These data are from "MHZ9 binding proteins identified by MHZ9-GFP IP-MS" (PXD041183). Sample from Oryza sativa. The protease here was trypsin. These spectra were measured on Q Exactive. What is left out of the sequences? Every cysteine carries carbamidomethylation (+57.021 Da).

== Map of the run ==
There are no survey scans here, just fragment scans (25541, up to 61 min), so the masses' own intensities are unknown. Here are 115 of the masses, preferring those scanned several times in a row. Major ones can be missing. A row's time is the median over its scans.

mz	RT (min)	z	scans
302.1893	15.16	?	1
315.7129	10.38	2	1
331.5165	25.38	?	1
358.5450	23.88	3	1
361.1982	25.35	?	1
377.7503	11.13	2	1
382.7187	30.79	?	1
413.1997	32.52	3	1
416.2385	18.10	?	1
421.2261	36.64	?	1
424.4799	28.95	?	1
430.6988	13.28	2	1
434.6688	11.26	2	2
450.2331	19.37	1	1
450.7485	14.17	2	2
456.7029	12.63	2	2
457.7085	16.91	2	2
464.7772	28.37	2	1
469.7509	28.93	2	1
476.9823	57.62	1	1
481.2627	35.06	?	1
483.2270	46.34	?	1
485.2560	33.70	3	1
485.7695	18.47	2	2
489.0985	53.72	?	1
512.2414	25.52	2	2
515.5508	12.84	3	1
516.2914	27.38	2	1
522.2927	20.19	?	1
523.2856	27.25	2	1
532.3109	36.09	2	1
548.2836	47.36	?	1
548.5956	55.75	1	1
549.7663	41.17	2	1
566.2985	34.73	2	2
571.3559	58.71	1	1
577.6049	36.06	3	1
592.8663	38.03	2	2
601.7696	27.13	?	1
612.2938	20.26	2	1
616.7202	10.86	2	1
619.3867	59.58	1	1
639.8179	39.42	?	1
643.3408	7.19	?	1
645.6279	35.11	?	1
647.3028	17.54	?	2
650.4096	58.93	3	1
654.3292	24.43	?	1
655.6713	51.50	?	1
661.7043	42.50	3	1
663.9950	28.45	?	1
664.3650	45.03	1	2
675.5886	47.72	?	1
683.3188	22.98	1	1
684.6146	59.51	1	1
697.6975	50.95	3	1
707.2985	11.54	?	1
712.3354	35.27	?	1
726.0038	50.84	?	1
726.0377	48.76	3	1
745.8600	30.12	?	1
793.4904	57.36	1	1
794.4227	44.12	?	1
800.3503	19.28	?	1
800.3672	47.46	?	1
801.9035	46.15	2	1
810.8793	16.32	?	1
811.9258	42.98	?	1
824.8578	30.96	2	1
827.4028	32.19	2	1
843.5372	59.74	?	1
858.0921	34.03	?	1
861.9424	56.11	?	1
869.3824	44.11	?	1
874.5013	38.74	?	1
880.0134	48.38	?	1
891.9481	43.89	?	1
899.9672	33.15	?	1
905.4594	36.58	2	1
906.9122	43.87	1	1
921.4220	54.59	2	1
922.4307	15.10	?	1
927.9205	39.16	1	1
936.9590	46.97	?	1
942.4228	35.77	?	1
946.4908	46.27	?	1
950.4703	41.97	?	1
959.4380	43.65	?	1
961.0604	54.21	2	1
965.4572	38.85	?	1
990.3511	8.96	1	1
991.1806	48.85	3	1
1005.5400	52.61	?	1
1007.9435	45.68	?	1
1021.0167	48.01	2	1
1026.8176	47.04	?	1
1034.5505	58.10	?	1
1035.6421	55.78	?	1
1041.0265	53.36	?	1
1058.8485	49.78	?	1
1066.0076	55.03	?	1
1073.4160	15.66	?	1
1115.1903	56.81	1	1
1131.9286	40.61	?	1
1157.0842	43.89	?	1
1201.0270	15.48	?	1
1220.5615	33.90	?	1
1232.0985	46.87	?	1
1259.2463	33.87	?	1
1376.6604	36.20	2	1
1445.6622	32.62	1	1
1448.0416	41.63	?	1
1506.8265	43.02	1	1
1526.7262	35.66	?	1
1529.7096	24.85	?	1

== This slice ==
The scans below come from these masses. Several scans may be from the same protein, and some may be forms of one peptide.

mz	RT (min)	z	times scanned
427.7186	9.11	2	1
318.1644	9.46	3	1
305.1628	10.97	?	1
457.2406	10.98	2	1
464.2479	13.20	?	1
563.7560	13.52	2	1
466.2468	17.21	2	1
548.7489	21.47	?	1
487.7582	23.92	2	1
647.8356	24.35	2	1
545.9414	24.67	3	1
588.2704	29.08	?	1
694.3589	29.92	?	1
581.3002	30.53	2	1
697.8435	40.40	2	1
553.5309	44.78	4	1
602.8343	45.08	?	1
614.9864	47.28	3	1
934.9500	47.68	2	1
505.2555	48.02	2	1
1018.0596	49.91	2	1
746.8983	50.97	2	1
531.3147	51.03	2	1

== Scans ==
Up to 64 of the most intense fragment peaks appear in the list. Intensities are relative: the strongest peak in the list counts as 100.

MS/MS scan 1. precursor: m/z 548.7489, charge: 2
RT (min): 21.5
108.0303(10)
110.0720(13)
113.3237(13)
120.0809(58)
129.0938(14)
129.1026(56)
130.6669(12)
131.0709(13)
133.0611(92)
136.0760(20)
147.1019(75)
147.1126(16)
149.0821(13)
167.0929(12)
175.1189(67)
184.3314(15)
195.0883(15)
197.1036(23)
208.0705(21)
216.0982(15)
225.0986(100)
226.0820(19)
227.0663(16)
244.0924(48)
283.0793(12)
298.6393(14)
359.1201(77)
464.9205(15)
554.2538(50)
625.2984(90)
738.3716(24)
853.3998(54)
Annotated peaks:
m/z 136.0760: Imm-Y
m/z 175.1189: y(1)
m/z 216.0982: a(2)
m/z 226.0820: b(2)-18
m/z 227.0663: b(2)-17
m/z 244.0924: b(2)
m/z 359.1201: b(3)
m/z 554.2538: y(4)
m/z 625.2984: y(5)
m/z 738.3716: y(6)
m/z 853.3998: y(7)
Candidate peptides:
1. DQDLAYTDR (prob. 99%)
Source protein: Beta-amylase 2, chloroplastic (BAMY2, Q10RZ1)

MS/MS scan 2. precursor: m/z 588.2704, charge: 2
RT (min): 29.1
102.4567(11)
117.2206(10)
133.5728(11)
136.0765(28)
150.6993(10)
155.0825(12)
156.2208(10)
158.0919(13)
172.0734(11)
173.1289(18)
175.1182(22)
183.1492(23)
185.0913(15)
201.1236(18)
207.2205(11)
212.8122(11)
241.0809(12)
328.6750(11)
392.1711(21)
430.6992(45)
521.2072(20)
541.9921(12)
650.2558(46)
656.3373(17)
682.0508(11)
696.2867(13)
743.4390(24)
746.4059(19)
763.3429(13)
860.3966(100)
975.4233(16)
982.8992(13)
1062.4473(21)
Annotated peaks:
m/z 158.0919: y(1)-17
m/z 173.1289: a(2)
m/z 175.1182: y(1)
m/z 201.1236: b(2)
m/z 392.1711: y(3)
m/z 430.6992: y(7)^2
m/z 521.2072: y(4)
m/z 650.2558: y(5)
m/z 763.3429: y(6)
m/z 860.3966: y(7)
m/z 975.4233: y(8)
m/z 1062.4473: y(9)
Candidate peptides:
1. ISDPLEEGCR (prob. 99%)
Source protein: Betaine aldehyde dehydrogenase 1 (BADH1, O24174)

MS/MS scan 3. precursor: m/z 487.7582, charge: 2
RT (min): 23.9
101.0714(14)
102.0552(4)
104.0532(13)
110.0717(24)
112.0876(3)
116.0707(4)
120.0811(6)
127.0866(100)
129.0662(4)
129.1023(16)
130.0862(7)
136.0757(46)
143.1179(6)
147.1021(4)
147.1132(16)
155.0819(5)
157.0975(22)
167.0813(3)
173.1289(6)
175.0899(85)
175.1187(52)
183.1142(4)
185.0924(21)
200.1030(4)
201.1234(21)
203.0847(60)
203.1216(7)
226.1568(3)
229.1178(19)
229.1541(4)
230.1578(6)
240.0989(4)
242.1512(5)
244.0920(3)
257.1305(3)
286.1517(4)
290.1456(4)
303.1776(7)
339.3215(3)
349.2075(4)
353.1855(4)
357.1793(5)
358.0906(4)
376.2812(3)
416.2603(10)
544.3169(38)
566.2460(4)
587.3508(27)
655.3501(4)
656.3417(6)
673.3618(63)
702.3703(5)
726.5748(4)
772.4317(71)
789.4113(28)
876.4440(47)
Annotated peaks:
m/z 101.0714: Imm-Q
m/z 102.0552: Imm-E
m/z 104.0532: Imm-M
m/z 112.0876: Imm-R-17
m/z 175.0899: a(2)
m/z 175.1187: y(1)
m/z 201.1234: internal VE-28
m/z 203.0847: b(2)
m/z 229.1178: internal VE
m/z 242.1512: internal QL
m/z 286.1517: y(2)-17
m/z 303.1776: y(2)
m/z 357.1793: internal VEQ
m/z 416.2603: y(3)
m/z 544.3169: y(4)
m/z 655.3501: y(5)-18
m/z 656.3417: y(5)-17
m/z 673.3618: y(5)
m/z 772.4317: y(6)
Candidate peptides:
1. AMVEQLQR (prob. 99%)
Source protein: Protein-L-isoaspartate O-methyltransferase (OsJ_28255, A3BVP3)

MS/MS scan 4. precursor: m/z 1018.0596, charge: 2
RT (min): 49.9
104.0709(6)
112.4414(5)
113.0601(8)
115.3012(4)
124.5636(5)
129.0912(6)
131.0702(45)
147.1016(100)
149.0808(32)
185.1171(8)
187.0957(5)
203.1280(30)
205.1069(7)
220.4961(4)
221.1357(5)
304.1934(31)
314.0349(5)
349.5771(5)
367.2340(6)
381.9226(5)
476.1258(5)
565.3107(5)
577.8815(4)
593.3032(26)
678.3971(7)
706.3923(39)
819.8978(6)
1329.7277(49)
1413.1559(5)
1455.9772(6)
Annotated peaks:
m/z 565.3107: a(6)
m/z 593.3032: b(6)
m/z 678.3971: a(7)
m/z 706.3923: b(7)
m/z 1329.7277: y(12)
Candidate peptides:
1. AVGVEHIPELVTSSIENIK (prob. 60%)
Source protein: Protein-L-isoaspartate O-methyltransferase (OsJ_28255, A3BVP3), if the peptide is right

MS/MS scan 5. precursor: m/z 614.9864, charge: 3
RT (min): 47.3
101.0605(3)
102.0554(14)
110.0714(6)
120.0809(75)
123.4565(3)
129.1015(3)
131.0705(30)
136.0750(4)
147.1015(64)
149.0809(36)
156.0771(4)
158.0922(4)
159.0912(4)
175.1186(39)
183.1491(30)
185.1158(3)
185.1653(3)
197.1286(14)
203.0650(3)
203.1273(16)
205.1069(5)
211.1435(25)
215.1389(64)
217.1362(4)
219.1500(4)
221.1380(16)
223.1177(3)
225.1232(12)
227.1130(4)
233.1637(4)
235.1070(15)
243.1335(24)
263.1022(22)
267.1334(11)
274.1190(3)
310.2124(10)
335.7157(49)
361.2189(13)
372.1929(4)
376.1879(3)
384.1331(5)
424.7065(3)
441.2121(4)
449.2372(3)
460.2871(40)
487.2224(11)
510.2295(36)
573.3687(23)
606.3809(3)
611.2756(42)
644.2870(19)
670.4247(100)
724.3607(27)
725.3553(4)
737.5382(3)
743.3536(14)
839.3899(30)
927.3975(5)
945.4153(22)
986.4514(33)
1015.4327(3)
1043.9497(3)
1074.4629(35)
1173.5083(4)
Annotated peaks:
m/z 102.0554: Imm-E
m/z 110.0714: Imm-H
m/z 120.0809: Imm-F
m/z 158.0922: y(1)-17
m/z 175.1186: y(1)
m/z 183.1491: internal PL-28
m/z 197.1286: internal VP
m/z 203.0650: internal SD
m/z 211.1435: internal PL
m/z 233.1637: a(2)
m/z 310.2124: internal VPL
m/z 335.7157: y(6)^2
m/z 361.2189: y(3)
m/z 376.1879: b(3)
m/z 384.1331: internal DHM
m/z 460.2871: y(4)
m/z 573.3687: y(5)
m/z 644.2870: b(5)
m/z 670.4247: y(6)
m/z 743.3536: b(6)
m/z 927.3975: b(8)-18
m/z 945.4153: b(8)
m/z 1074.4629: b(9)
Candidate peptides:
1. FLDHMVSDEVPLVVSR (prob. 98%)
Source protein: COP9 signalosome complex subunit 4 (Os03g0197400, A0A8J8XJB3)

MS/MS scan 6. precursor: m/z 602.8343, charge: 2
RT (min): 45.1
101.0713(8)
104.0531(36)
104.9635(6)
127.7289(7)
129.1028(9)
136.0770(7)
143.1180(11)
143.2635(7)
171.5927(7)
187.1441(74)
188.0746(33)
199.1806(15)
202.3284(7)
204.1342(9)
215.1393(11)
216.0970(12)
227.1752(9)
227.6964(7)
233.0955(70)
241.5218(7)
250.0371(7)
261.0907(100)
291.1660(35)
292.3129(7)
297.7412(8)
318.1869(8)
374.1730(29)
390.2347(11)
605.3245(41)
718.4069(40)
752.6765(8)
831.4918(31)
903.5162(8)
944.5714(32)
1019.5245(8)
Annotated peaks:
m/z 101.0713: Imm-Q
m/z 104.0531: Imm-M
m/z 129.1028: y(1)-18
m/z 199.1806: internal LL-28
m/z 204.1342: y(2)
m/z 216.0970: internal SQ
m/z 227.1752: internal LL
m/z 233.0955: a(2)
m/z 261.0907: b(2)
m/z 291.1660: y(3)
m/z 374.1730: b(3)
m/z 390.2347: y(4)
m/z 605.3245: y(6)
m/z 718.4069: y(7)
m/z 831.4918: y(8)
m/z 944.5714: y(9)
Candidate peptides:
1. MELLLSQVSGK (prob. 99%)
Source protein: Acidic ribosomal protein P2a-2 (Os01g0191100, A0A0P0UZY4)

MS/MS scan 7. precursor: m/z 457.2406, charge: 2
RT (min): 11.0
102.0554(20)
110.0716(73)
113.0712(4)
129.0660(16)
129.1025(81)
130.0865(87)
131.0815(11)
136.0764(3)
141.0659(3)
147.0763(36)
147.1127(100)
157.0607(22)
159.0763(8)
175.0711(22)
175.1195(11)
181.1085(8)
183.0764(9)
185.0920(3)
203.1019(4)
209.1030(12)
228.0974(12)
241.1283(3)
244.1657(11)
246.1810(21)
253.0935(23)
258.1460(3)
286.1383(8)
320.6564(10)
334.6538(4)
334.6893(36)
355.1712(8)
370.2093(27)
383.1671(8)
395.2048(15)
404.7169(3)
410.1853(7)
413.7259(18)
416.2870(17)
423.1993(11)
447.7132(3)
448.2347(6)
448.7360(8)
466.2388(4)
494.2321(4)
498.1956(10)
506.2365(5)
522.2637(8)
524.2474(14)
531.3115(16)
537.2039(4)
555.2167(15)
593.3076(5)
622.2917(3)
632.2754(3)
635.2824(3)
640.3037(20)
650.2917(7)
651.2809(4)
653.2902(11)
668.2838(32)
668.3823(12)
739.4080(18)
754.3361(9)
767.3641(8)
Annotated peaks:
m/z 110.0716: Imm-H
m/z 129.1025: y(1)-18
m/z 130.0865: y(1)-17
m/z 131.0815: internal SA-28
m/z 141.0659: internal SA-18
m/z 147.0763: a(2)
m/z 147.1127: y(1)
m/z 157.0607: b(2)-18
m/z 159.0763: internal SA
m/z 175.0711: b(2)
m/z 181.1085: internal AH-28
m/z 209.1030: internal AH
m/z 228.0974: b(3)-18
m/z 246.1810: y(2)
m/z 253.0935: internal HD
m/z 286.1383: internal DGL
m/z 334.6538: b(7)^2
m/z 334.6893: y(6)^2
m/z 355.1712: a(4)
m/z 370.2093: y(7)^2
m/z 383.1671: b(4)
m/z 404.7169: y(8)-18^2
m/z 413.7259: y(8)^2
m/z 416.2870: y(4)
m/z 423.1993: internal HDGL
m/z 448.2347: p-18^2
m/z 498.1956: b(5)
m/z 531.3115: y(5)
m/z 537.2039: b(6)-18
m/z 555.2167: b(6)
m/z 650.2917: b(7)-18
m/z 739.4080: y(7)
m/z 767.3641: b(8)
Candidate peptides:
1. SSAHDGLVK (prob. 99%)
Source protein: 40S ribosomal protein S12 (Os07g0150200, Q0D8L0)

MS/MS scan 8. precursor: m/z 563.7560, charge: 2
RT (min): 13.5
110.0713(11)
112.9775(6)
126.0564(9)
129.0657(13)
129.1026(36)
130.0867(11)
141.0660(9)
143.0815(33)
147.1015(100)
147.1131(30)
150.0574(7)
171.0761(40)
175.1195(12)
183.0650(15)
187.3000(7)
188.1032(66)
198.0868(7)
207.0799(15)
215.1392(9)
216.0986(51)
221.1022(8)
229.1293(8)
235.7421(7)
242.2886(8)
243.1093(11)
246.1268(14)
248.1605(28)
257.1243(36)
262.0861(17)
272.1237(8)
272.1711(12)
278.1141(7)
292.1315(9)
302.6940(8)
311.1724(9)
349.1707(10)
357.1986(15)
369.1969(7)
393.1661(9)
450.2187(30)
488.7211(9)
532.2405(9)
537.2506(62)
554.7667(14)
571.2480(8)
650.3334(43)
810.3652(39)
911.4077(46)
Annotated peaks:
m/z 129.1026: y(1)-18
m/z 130.0867: y(1)-17
m/z 147.1131: y(1)
m/z 188.1032: a(2)
m/z 198.0868: b(2)-18
m/z 216.0986: b(2)
m/z 262.0861: internal TC
m/z 349.1707: y(3)
m/z 450.2187: y(4)
m/z 537.2506: y(5)
m/z 650.3334: y(6)
m/z 810.3652: y(7)
m/z 911.4077: y(8)
Candidate peptides:
1. NTTCISTSDK (prob. 99%)
Source protein: Os03g0801600 protein (Os03g0801600, A0A0P0W4D5)

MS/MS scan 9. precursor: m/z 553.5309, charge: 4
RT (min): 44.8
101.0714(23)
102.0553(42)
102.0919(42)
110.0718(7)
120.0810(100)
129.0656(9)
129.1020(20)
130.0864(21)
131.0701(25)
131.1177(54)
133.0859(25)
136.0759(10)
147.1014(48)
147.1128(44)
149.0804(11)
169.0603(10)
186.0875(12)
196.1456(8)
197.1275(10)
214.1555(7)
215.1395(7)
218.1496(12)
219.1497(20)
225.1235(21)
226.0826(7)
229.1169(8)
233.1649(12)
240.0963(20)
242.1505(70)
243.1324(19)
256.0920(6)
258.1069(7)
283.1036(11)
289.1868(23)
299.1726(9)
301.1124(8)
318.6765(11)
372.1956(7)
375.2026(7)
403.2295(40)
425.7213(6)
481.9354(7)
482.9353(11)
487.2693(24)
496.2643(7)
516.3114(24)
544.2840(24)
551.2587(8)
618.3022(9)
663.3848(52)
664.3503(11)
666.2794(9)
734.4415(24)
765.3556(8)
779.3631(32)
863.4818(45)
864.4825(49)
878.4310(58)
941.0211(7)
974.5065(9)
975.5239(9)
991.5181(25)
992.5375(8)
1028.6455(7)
Annotated peaks:
m/z 101.0714: Imm-Q
m/z 102.0553: Imm-E
m/z 110.0718: Imm-H
m/z 120.0810: Imm-F
m/z 129.1020: y(1)-18
m/z 130.0864: y(1)-17
m/z 147.1128: y(1)
m/z 218.1496: y(2)
m/z 283.1036: internal EGN-18
m/z 289.1868: y(3)
m/z 299.1726: internal INA
m/z 301.1124: internal EGN
m/z 375.2026: internal FIN
m/z 403.2295: y(4)
m/z 496.2643: b(9)^2
m/z 516.3114: y(5)
m/z 551.2587: b(5)
m/z 663.3848: y(6)
m/z 664.3503: b(6)
m/z 779.3631: b(7)
m/z 878.4310: b(8)
m/z 974.5065: b(9)-17
m/z 991.5181: b(9)
Candidate peptides:
1. LGEHNIDVLEGNEQFINAAK (prob. 99%)
Source protein: Trypsin (P00761, Sus scrofa), a common contaminant

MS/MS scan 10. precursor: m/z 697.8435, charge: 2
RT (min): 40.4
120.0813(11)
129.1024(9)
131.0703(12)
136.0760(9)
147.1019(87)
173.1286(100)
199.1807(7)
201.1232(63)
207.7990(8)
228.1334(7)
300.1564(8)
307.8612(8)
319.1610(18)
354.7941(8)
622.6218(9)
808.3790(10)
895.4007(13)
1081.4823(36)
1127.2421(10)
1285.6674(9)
Annotated peaks:
m/z 120.0813: Imm-F
m/z 129.1024: y(1)-18
m/z 173.1286: a(2)
m/z 201.1232: b(2)
m/z 300.1564: internal LGE
m/z 319.1610: y(3)
m/z 808.3790: y(7)
m/z 895.4007: y(8)
m/z 1081.4823: y(10)
Candidate peptides:
1. SLLGESNEFVGDK (prob. 90%)
Source protein: Triosephosphate isomerase, cytosolic (TPI, P48494)

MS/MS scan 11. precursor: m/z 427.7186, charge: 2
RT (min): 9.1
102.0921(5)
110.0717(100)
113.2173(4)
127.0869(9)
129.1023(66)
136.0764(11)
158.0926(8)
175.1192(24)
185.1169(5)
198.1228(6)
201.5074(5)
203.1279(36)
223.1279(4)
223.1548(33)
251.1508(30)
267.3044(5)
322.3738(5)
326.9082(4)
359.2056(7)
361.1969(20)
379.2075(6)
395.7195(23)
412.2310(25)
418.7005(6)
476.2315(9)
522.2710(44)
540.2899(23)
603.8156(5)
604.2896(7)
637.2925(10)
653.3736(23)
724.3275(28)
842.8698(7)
Annotated peaks:
m/z 110.0717: Imm-H
m/z 158.0926: y(1)-17
m/z 175.1192: y(1)
m/z 223.1548: a(2)
m/z 251.1508: b(2)
m/z 361.1969: b(3)-18
m/z 379.2075: b(3)
m/z 395.7195: p-64^2
m/z 412.2310: y(4)-64
m/z 476.2315: y(4)
m/z 540.2899: y(5)-64
m/z 604.2896: y(5)
m/z 653.3736: y(6)-64
Candidate peptides:
1. HLQPGM(ox)R (prob. 55%)
2. HLQP(ox)GMR (prob. 30%)
Source protein: Protein-L-isoaspartate O-methyltransferase (OsJ_28255, A3BVP3)

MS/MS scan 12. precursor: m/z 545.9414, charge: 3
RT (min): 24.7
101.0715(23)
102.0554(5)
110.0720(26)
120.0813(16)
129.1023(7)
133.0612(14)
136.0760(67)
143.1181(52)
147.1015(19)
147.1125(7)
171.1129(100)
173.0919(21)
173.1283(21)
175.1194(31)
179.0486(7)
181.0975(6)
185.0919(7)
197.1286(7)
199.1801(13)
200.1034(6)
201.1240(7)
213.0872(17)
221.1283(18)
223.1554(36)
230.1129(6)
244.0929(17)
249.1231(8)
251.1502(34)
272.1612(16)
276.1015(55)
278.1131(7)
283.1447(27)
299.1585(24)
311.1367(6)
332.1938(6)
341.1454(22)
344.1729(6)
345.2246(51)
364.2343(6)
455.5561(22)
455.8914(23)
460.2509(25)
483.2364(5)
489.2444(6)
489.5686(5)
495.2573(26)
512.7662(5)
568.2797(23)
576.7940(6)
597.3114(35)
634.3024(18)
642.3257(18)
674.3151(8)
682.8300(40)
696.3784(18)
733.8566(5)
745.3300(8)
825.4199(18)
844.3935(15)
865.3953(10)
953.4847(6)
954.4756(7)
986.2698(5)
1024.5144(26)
Annotated peaks:
m/z 101.0715: Imm-Q
m/z 102.0554: Imm-E
m/z 110.0720: Imm-H
m/z 143.1181: a(2)
m/z 171.1129: b(2)
m/z 173.0919: internal AT
m/z 175.1194: y(1)
m/z 185.0919: internal PD-28
m/z 200.1034: internal QA
m/z 213.0872: internal PD
m/z 244.0929: internal DQ
m/z 272.1612: b(3)
m/z 299.1585: y(5)^2
m/z 341.1454: internal PDQ
m/z 345.2246: y(3)
m/z 455.5561: y(12)^3
m/z 455.8914: y(12)^3 13C
m/z 460.2509: y(4)
m/z 512.7662: y(9)^2
m/z 568.2797: y(10)-17^2
m/z 576.7940: y(10)^2
m/z 597.3114: y(5)
m/z 634.3024: y(11)^2
m/z 674.3151: y(12)-17^2
m/z 682.8300: y(12)^2
m/z 696.3784: y(6)
m/z 825.4199: y(7)
m/z 953.4847: y(8)
m/z 1024.5144: y(9)
Candidate peptides:
1. VATPDQAQEVHDGLR (prob. 99%)
Source protein: Triosephosphate isomerase, cytosolic (TPI, P48494)

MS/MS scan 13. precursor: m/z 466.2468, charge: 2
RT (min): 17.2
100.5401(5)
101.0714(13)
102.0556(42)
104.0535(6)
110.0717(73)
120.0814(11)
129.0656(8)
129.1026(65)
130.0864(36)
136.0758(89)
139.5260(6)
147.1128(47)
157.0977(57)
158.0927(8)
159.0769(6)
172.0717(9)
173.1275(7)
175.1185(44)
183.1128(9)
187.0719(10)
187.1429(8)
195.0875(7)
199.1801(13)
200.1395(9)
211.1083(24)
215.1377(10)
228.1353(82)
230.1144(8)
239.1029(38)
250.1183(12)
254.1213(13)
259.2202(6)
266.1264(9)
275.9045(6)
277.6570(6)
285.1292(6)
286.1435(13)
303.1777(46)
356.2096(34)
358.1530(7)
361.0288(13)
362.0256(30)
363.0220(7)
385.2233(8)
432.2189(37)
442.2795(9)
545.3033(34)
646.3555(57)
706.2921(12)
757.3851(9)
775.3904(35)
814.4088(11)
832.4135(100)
Annotated peaks:
m/z 101.0714: Imm-Q
m/z 102.0556: Imm-E
m/z 129.1026: a(2)
m/z 157.0977: b(2)
m/z 158.0927: y(1)-17
m/z 159.0769: internal GE-28
m/z 175.1185: y(1)
m/z 187.0719: internal GE
m/z 187.1429: internal TL-28
m/z 215.1377: internal TL
m/z 286.1435: b(3)
m/z 303.1777: y(2)
m/z 432.2189: y(3)
m/z 545.3033: y(4)
m/z 646.3555: y(5)
m/z 757.3851: b(7)
m/z 775.3904: y(6)
m/z 814.4088: y(7)-18
m/z 832.4135: y(7)
Candidate peptides:
1. VGETLEQR (prob. 99%)
Source protein: Triosephosphate isomerase, cytosolic (TPI, P48494)

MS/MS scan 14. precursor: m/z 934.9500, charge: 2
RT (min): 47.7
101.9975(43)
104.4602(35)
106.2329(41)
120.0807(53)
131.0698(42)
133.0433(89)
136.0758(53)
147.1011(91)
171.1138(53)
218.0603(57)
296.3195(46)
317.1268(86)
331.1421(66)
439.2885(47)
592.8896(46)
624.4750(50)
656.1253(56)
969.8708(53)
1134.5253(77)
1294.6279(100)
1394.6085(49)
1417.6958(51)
Annotated peaks: no ion series assigned
Candidate peptides: none found

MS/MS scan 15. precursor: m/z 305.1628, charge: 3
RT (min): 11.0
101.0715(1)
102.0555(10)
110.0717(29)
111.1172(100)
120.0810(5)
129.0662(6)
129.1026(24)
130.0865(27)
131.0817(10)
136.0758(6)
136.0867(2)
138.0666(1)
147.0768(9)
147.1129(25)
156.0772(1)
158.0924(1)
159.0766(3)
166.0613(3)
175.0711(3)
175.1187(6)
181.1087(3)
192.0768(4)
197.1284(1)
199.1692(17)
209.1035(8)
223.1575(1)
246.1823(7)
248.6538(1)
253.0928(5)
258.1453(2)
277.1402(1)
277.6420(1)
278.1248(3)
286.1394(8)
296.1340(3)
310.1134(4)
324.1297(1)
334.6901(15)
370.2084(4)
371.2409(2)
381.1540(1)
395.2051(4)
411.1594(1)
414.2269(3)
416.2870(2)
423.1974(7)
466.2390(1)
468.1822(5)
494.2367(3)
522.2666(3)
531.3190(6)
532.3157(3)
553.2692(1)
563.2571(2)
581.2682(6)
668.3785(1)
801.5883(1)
Same neutral mass as scan 7, in a different charge state and at about the same time. The peaks in common include scan 7's b(2), y(1), y(2), y(4), y(5), y(6)^2 and y(7)^2.
Annotated peaks:
m/z 110.0717: Imm-H
m/z 129.1026: y(1)-18
m/z 130.0865: y(1)-17
m/z 147.0768: a(2)
m/z 147.1129: y(1)
m/z 175.0711: b(2)
m/z 246.1823: y(2)
m/z 278.1248: internal SAH-18
m/z 286.1394: internal DGL
m/z 296.1340: internal SAH
m/z 310.1134: internal HDG
m/z 324.1297: internal AHD
m/z 334.6901: y(6)^2
m/z 370.2084: y(7)^2
m/z 381.1540: internal AHDG
m/z 411.1594: internal SAHD
m/z 416.2870: y(4)
m/z 423.1974: internal HDGL
m/z 531.3190: y(5)
m/z 668.3785: y(6)
Candidate peptides:
1. SSAHDGLVK (prob. 99%)
Source protein: 40S ribosomal protein S12 (Os07g0150200, Q0D8L0)

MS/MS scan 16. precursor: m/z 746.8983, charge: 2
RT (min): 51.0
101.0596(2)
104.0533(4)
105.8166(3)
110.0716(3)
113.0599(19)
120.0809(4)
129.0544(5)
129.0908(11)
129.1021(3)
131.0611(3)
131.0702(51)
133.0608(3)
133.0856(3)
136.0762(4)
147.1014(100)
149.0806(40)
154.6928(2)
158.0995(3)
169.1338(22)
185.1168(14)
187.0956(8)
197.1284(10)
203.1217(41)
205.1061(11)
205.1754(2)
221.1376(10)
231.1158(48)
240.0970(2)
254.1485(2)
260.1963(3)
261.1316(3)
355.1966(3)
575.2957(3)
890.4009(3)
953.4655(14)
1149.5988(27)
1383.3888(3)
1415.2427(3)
Annotated peaks:
m/z 104.0533: Imm-M
m/z 120.0809: Imm-F
m/z 129.1021: y(1)-18
m/z 203.1217: a(2)
m/z 231.1158: b(2)
m/z 254.1485: internal PVG
m/z 260.1963: y(2)
m/z 355.1966: internal PVGT
m/z 575.2957: y(10)^2
m/z 953.4655: y(8)
m/z 1149.5988: y(10)
Candidate peptides:
1. MVIPVGTMFQELK (prob. 90%)
Source protein: Protein-L-isoaspartate O-methyltransferase (OsJ_28255, A3BVP3)

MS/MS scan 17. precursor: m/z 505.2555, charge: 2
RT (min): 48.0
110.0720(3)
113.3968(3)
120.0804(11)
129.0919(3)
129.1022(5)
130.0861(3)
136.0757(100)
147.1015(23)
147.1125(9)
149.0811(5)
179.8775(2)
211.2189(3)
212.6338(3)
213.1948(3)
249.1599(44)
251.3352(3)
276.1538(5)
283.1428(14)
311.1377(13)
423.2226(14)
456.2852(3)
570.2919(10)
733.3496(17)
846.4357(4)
Annotated peaks:
m/z 120.0804: Imm-F
m/z 129.1022: y(1)-18
m/z 130.0861: y(1)-17
m/z 136.0757: Imm-Y
m/z 147.1125: y(1)
m/z 249.1599: a(2)
m/z 276.1538: y(2)
m/z 283.1428: internal YF-28
m/z 311.1377: internal YF
m/z 423.2226: y(3)
m/z 570.2919: y(4)
m/z 733.3496: y(5)
m/z 846.4357: y(6)
Candidate peptides:
1. YLYFFEK (prob. 99%)
Source protein: Os03g0801600 protein (Os03g0801600, A0A0P0W4D5)

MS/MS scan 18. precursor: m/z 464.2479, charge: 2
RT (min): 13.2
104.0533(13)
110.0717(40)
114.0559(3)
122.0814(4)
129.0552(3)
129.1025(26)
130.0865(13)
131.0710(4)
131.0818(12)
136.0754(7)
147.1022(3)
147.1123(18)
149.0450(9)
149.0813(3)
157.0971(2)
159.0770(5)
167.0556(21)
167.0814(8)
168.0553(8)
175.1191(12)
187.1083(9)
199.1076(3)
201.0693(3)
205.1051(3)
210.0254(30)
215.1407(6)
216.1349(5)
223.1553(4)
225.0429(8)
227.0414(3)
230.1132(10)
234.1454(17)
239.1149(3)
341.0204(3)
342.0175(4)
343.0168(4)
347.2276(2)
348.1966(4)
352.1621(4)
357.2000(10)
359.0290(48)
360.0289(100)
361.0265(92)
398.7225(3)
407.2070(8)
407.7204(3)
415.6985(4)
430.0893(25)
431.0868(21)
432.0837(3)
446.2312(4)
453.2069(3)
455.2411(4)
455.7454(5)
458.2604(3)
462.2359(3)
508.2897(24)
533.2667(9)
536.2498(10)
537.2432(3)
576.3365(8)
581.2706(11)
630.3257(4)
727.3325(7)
Annotated peaks:
m/z 110.0717: Imm-H
m/z 114.0559: b(1)
m/z 129.1025: y(1)-18
m/z 130.0865: y(1)-17
m/z 147.1123: y(1)
m/z 187.1083: a(2)
m/z 216.1349: y(2)-18
m/z 234.1454: y(2)
m/z 347.2276: y(3)
m/z 348.1966: y(6)-18^2
m/z 352.1621: b(3)
m/z 357.2000: y(6)^2
m/z 398.7225: y(7)-18^2
m/z 407.7204: y(7)^2
m/z 453.2069: b(4)
m/z 455.2411: p-18^2
m/z 458.2604: y(4)-17
m/z 576.3365: y(5)
m/z 581.2706: b(5)
Candidate peptides:
1. (ac)-ATHTQISK (prob. 99%)
Source protein: 30S ribosomal protein S3, chloroplastic (Os07g0608500, A3BM20)

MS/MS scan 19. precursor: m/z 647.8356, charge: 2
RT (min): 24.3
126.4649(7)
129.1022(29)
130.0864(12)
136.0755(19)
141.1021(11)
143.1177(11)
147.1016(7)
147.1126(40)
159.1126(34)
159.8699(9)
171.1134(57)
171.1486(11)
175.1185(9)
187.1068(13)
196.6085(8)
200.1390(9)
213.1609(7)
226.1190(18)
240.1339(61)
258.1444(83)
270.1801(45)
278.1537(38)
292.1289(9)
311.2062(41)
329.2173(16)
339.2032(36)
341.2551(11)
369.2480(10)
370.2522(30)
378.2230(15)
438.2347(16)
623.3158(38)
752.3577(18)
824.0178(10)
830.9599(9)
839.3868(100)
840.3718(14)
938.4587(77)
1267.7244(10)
Annotated peaks:
m/z 129.1022: y(1)-18
m/z 130.0864: y(1)-17
m/z 136.0755: Imm-Y
m/z 143.1177: a(2)
m/z 147.1126: y(1)
m/z 159.1126: internal SV-28
m/z 171.1134: b(2)
m/z 187.1068: internal SV
m/z 240.1339: b(3)-18
m/z 258.1444: b(3)
m/z 292.1289: internal QY
m/z 339.2032: b(4)-18
m/z 438.2347: y(3)
m/z 623.3158: y(5)
m/z 752.3577: y(6)
m/z 839.3868: y(7)
m/z 938.4587: y(8)
Candidate peptides:
1. LGSVVSEGQYQK (prob. 99%)
Source protein: Betaine aldehyde dehydrogenase 1 (BADH1, O24174)

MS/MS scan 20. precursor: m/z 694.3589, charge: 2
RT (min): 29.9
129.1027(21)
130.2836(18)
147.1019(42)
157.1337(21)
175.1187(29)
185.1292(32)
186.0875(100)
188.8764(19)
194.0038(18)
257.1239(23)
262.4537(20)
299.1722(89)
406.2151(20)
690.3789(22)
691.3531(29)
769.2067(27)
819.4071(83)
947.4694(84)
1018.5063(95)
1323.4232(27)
Annotated peaks:
m/z 157.1337: a(2)
m/z 175.1187: y(1)
m/z 185.1292: b(2)
m/z 186.0875: internal AN
m/z 257.1239: internal QQ
m/z 299.1722: b(3)
m/z 691.3531: y(6)
m/z 819.4071: y(7)
m/z 947.4694: y(8)
m/z 1018.5063: y(9)
Candidate peptides:
1. IANAAQQMANVTR (prob. 99%)
Source protein: Os03g0801600 protein (Os03g0801600, A0A0P0W4D5)

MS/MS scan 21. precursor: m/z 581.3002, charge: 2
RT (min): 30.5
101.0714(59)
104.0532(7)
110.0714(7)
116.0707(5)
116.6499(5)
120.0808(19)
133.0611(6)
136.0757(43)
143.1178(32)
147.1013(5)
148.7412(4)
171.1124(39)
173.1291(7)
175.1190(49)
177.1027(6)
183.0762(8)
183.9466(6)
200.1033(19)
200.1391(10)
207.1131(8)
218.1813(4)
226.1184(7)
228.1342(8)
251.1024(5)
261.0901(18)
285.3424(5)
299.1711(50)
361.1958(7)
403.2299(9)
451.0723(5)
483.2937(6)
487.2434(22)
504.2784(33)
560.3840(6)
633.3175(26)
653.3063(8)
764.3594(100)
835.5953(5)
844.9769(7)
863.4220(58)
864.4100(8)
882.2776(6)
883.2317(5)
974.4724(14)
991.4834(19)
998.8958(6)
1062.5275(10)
Annotated peaks:
m/z 101.0714: Imm-Q
m/z 104.0532: Imm-M
m/z 143.1178: a(2)
m/z 171.1124: b(2)
m/z 175.1190: y(1)
m/z 200.1033: internal AQ
m/z 200.1391: internal QV-28
m/z 228.1342: internal QV
m/z 261.0901: internal ME
m/z 299.1711: b(3)
m/z 403.2299: y(3)
m/z 487.2434: y(4)-17
m/z 504.2784: y(4)
m/z 633.3175: y(5)
m/z 764.3594: y(6)
m/z 863.4220: y(7)
m/z 974.4724: y(8)-17
m/z 991.4834: y(8)
m/z 1062.5275: y(9)
Candidate peptides:
1. VAQVMETIDR (prob. 99%)
Source protein: Protein-L-isoaspartate O-methyltransferase (OsJ_28255, A3BVP3)

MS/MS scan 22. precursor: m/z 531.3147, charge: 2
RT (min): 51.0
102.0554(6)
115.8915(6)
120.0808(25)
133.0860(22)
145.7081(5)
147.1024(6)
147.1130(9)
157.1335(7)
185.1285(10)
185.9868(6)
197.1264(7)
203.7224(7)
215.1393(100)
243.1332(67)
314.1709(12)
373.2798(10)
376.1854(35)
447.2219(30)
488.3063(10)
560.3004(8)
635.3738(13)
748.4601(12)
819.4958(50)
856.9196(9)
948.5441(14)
Annotated peaks:
m/z 102.0554: Imm-E
m/z 120.0808: Imm-F
m/z 147.1130: y(1)
m/z 157.1335: internal AL-28
m/z 185.1285: internal AL
m/z 215.1393: a(2)
m/z 243.1332: b(2)
m/z 314.1709: b(3)
m/z 373.2798: y(3)
m/z 376.1854: internal LFD
m/z 447.2219: internal ALFD
m/z 488.3063: y(4)
m/z 635.3738: y(5)
m/z 748.4601: y(6)
m/z 819.4958: y(7)
m/z 948.5441: y(8)
Candidate peptides:
1. IEALFDLIK (prob. 99%)
Source protein: Os03g0801600 protein (Os03g0801600, A0A0P0W4D5)

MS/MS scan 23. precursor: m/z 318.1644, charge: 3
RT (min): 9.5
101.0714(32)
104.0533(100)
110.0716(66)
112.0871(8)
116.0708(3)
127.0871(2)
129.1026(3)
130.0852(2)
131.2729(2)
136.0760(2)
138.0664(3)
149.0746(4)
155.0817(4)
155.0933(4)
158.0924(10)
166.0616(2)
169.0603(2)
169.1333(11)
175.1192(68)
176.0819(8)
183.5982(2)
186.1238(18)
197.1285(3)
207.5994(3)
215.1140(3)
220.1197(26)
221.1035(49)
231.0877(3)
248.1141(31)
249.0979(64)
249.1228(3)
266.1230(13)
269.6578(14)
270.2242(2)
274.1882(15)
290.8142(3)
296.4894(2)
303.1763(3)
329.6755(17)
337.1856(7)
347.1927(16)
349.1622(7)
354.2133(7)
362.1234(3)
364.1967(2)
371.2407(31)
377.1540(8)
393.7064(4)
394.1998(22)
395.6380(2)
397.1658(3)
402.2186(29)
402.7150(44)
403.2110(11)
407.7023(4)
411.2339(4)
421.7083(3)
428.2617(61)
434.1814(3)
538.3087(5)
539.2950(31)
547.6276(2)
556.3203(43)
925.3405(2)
Annotated peaks:
m/z 101.0714: Imm-Q
m/z 104.0533: Imm-M
m/z 110.0716: Imm-H
m/z 112.0871: Imm-R-17
m/z 127.0871: internal GP-28
m/z 155.0817: internal GP
m/z 158.0924: y(1)-17
m/z 169.1333: internal PV-28
m/z 175.1192: y(1)
m/z 186.1238: y(3)^2
m/z 197.1285: internal PV
m/z 266.1230: internal QH
m/z 274.1882: y(2)
m/z 347.1927: y(6)^2
m/z 354.2133: y(3)-17
m/z 371.2407: y(3)
m/z 397.1658: b(3)
m/z 411.2339: y(4)-17
m/z 428.2617: y(4)
m/z 539.2950: y(5)-17
m/z 556.3203: y(5)
Candidate peptides:
1. MQHQGPVR (prob. 99%)
Source protein: Os03g0801600 protein (Os03g0801600, A0A0P0W4D5)

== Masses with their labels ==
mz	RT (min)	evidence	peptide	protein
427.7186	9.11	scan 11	HLQPGM(ox)R (site uncertain)	Protein-L-isoaspartate O-methyltransferase (A3BVP3)
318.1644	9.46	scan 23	MQHQGPVR	Os03g0801600 protein (A0A0P0W4D5)
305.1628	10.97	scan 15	SSAHDGLVK	40S ribosomal protein S12 (Q0D8L0)
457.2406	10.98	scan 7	SSAHDGLVK	40S ribosomal protein S12 (Q0D8L0)
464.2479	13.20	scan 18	(ac)-ATHTQISK	30S ribosomal protein S3, chloroplastic (A3BM20)
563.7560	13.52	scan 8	NTTCISTSDK	Os03g0801600 protein (A0A0P0W4D5)
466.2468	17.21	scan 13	VGETLEQR	TPI
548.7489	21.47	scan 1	DQDLAYTDR	BAMY2
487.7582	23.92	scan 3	AMVEQLQR	Protein-L-isoaspartate O-methyltransferase (A3BVP3)
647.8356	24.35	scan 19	LGSVVSEGQYQK	BADH1
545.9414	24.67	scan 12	VATPDQAQEVHDGLR	TPI
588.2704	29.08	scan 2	ISDPLEEGCR	BADH1
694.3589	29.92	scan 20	IANAAQQMANVTR	Os03g0801600 protein (A0A0P0W4D5)
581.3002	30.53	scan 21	VAQVMETIDR	Protein-L-isoaspartate O-methyltransferase (A3BVP3)
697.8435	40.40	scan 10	SLLGESNEFVGDK	TPI
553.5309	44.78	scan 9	LGEHNIDVLEGNEQFINAAK	Trypsin (P00761) of Sus scrofa, a contaminant
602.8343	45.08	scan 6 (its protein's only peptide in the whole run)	MELLLSQVSGK	Acidic ribosomal protein P2a-2 (A0A0P0UZY4) (rests on one peptide)
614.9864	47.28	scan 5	FLDHMVSDEVPLVVSR	COP9 signalosome complex subunit 4 (A0A8J8XJB3)
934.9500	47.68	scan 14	unassigned	-
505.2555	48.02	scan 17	YLYFFEK	Os03g0801600 protein (A0A0P0W4D5)
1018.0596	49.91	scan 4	AVGVEHIPELVTSSIENIK (uncertain)	Protein-L-isoaspartate O-methyltransferase (A3BVP3), if the peptide is right
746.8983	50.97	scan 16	MVIPVGTMFQELK	Protein-L-isoaspartate O-methyltransferase (A3BVP3)
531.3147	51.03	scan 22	IEALFDLIK	Os03g0801600 protein (A0A0P0W4D5)

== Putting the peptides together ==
- Scans 2 and 19: 2 peptides of Betaine aldehyde dehydrogenase 1 (BADH1, O24174). These scans cover residues 325-346 of its 505 residues.
- Scans 3, 11, 16 and 21: 4 peptides of Protein-L-isoaspartate O-methyltransferase (OsJ_28255, A3BVP3). These scans cover residues 16-23, 32-41, 81-87 and 212-224 of its 257 residues. Scan 4 may belong here too.
- Scans 8, 17, 20, 22 and 23: 5 peptides of Os03g0801600 protein (Os03g0801600, A0A0P0W4D5). These scans cover residues 263-270, 511-529, 764-776 and 792-798 of its 861 residues.
- Scans 10, 12 and 13: 3 peptides of Triosephosphate isomerase, cytosolic (TPI, P48494). These scans cover residues 101-113, 128-135 and 176-190 of its 253 residues.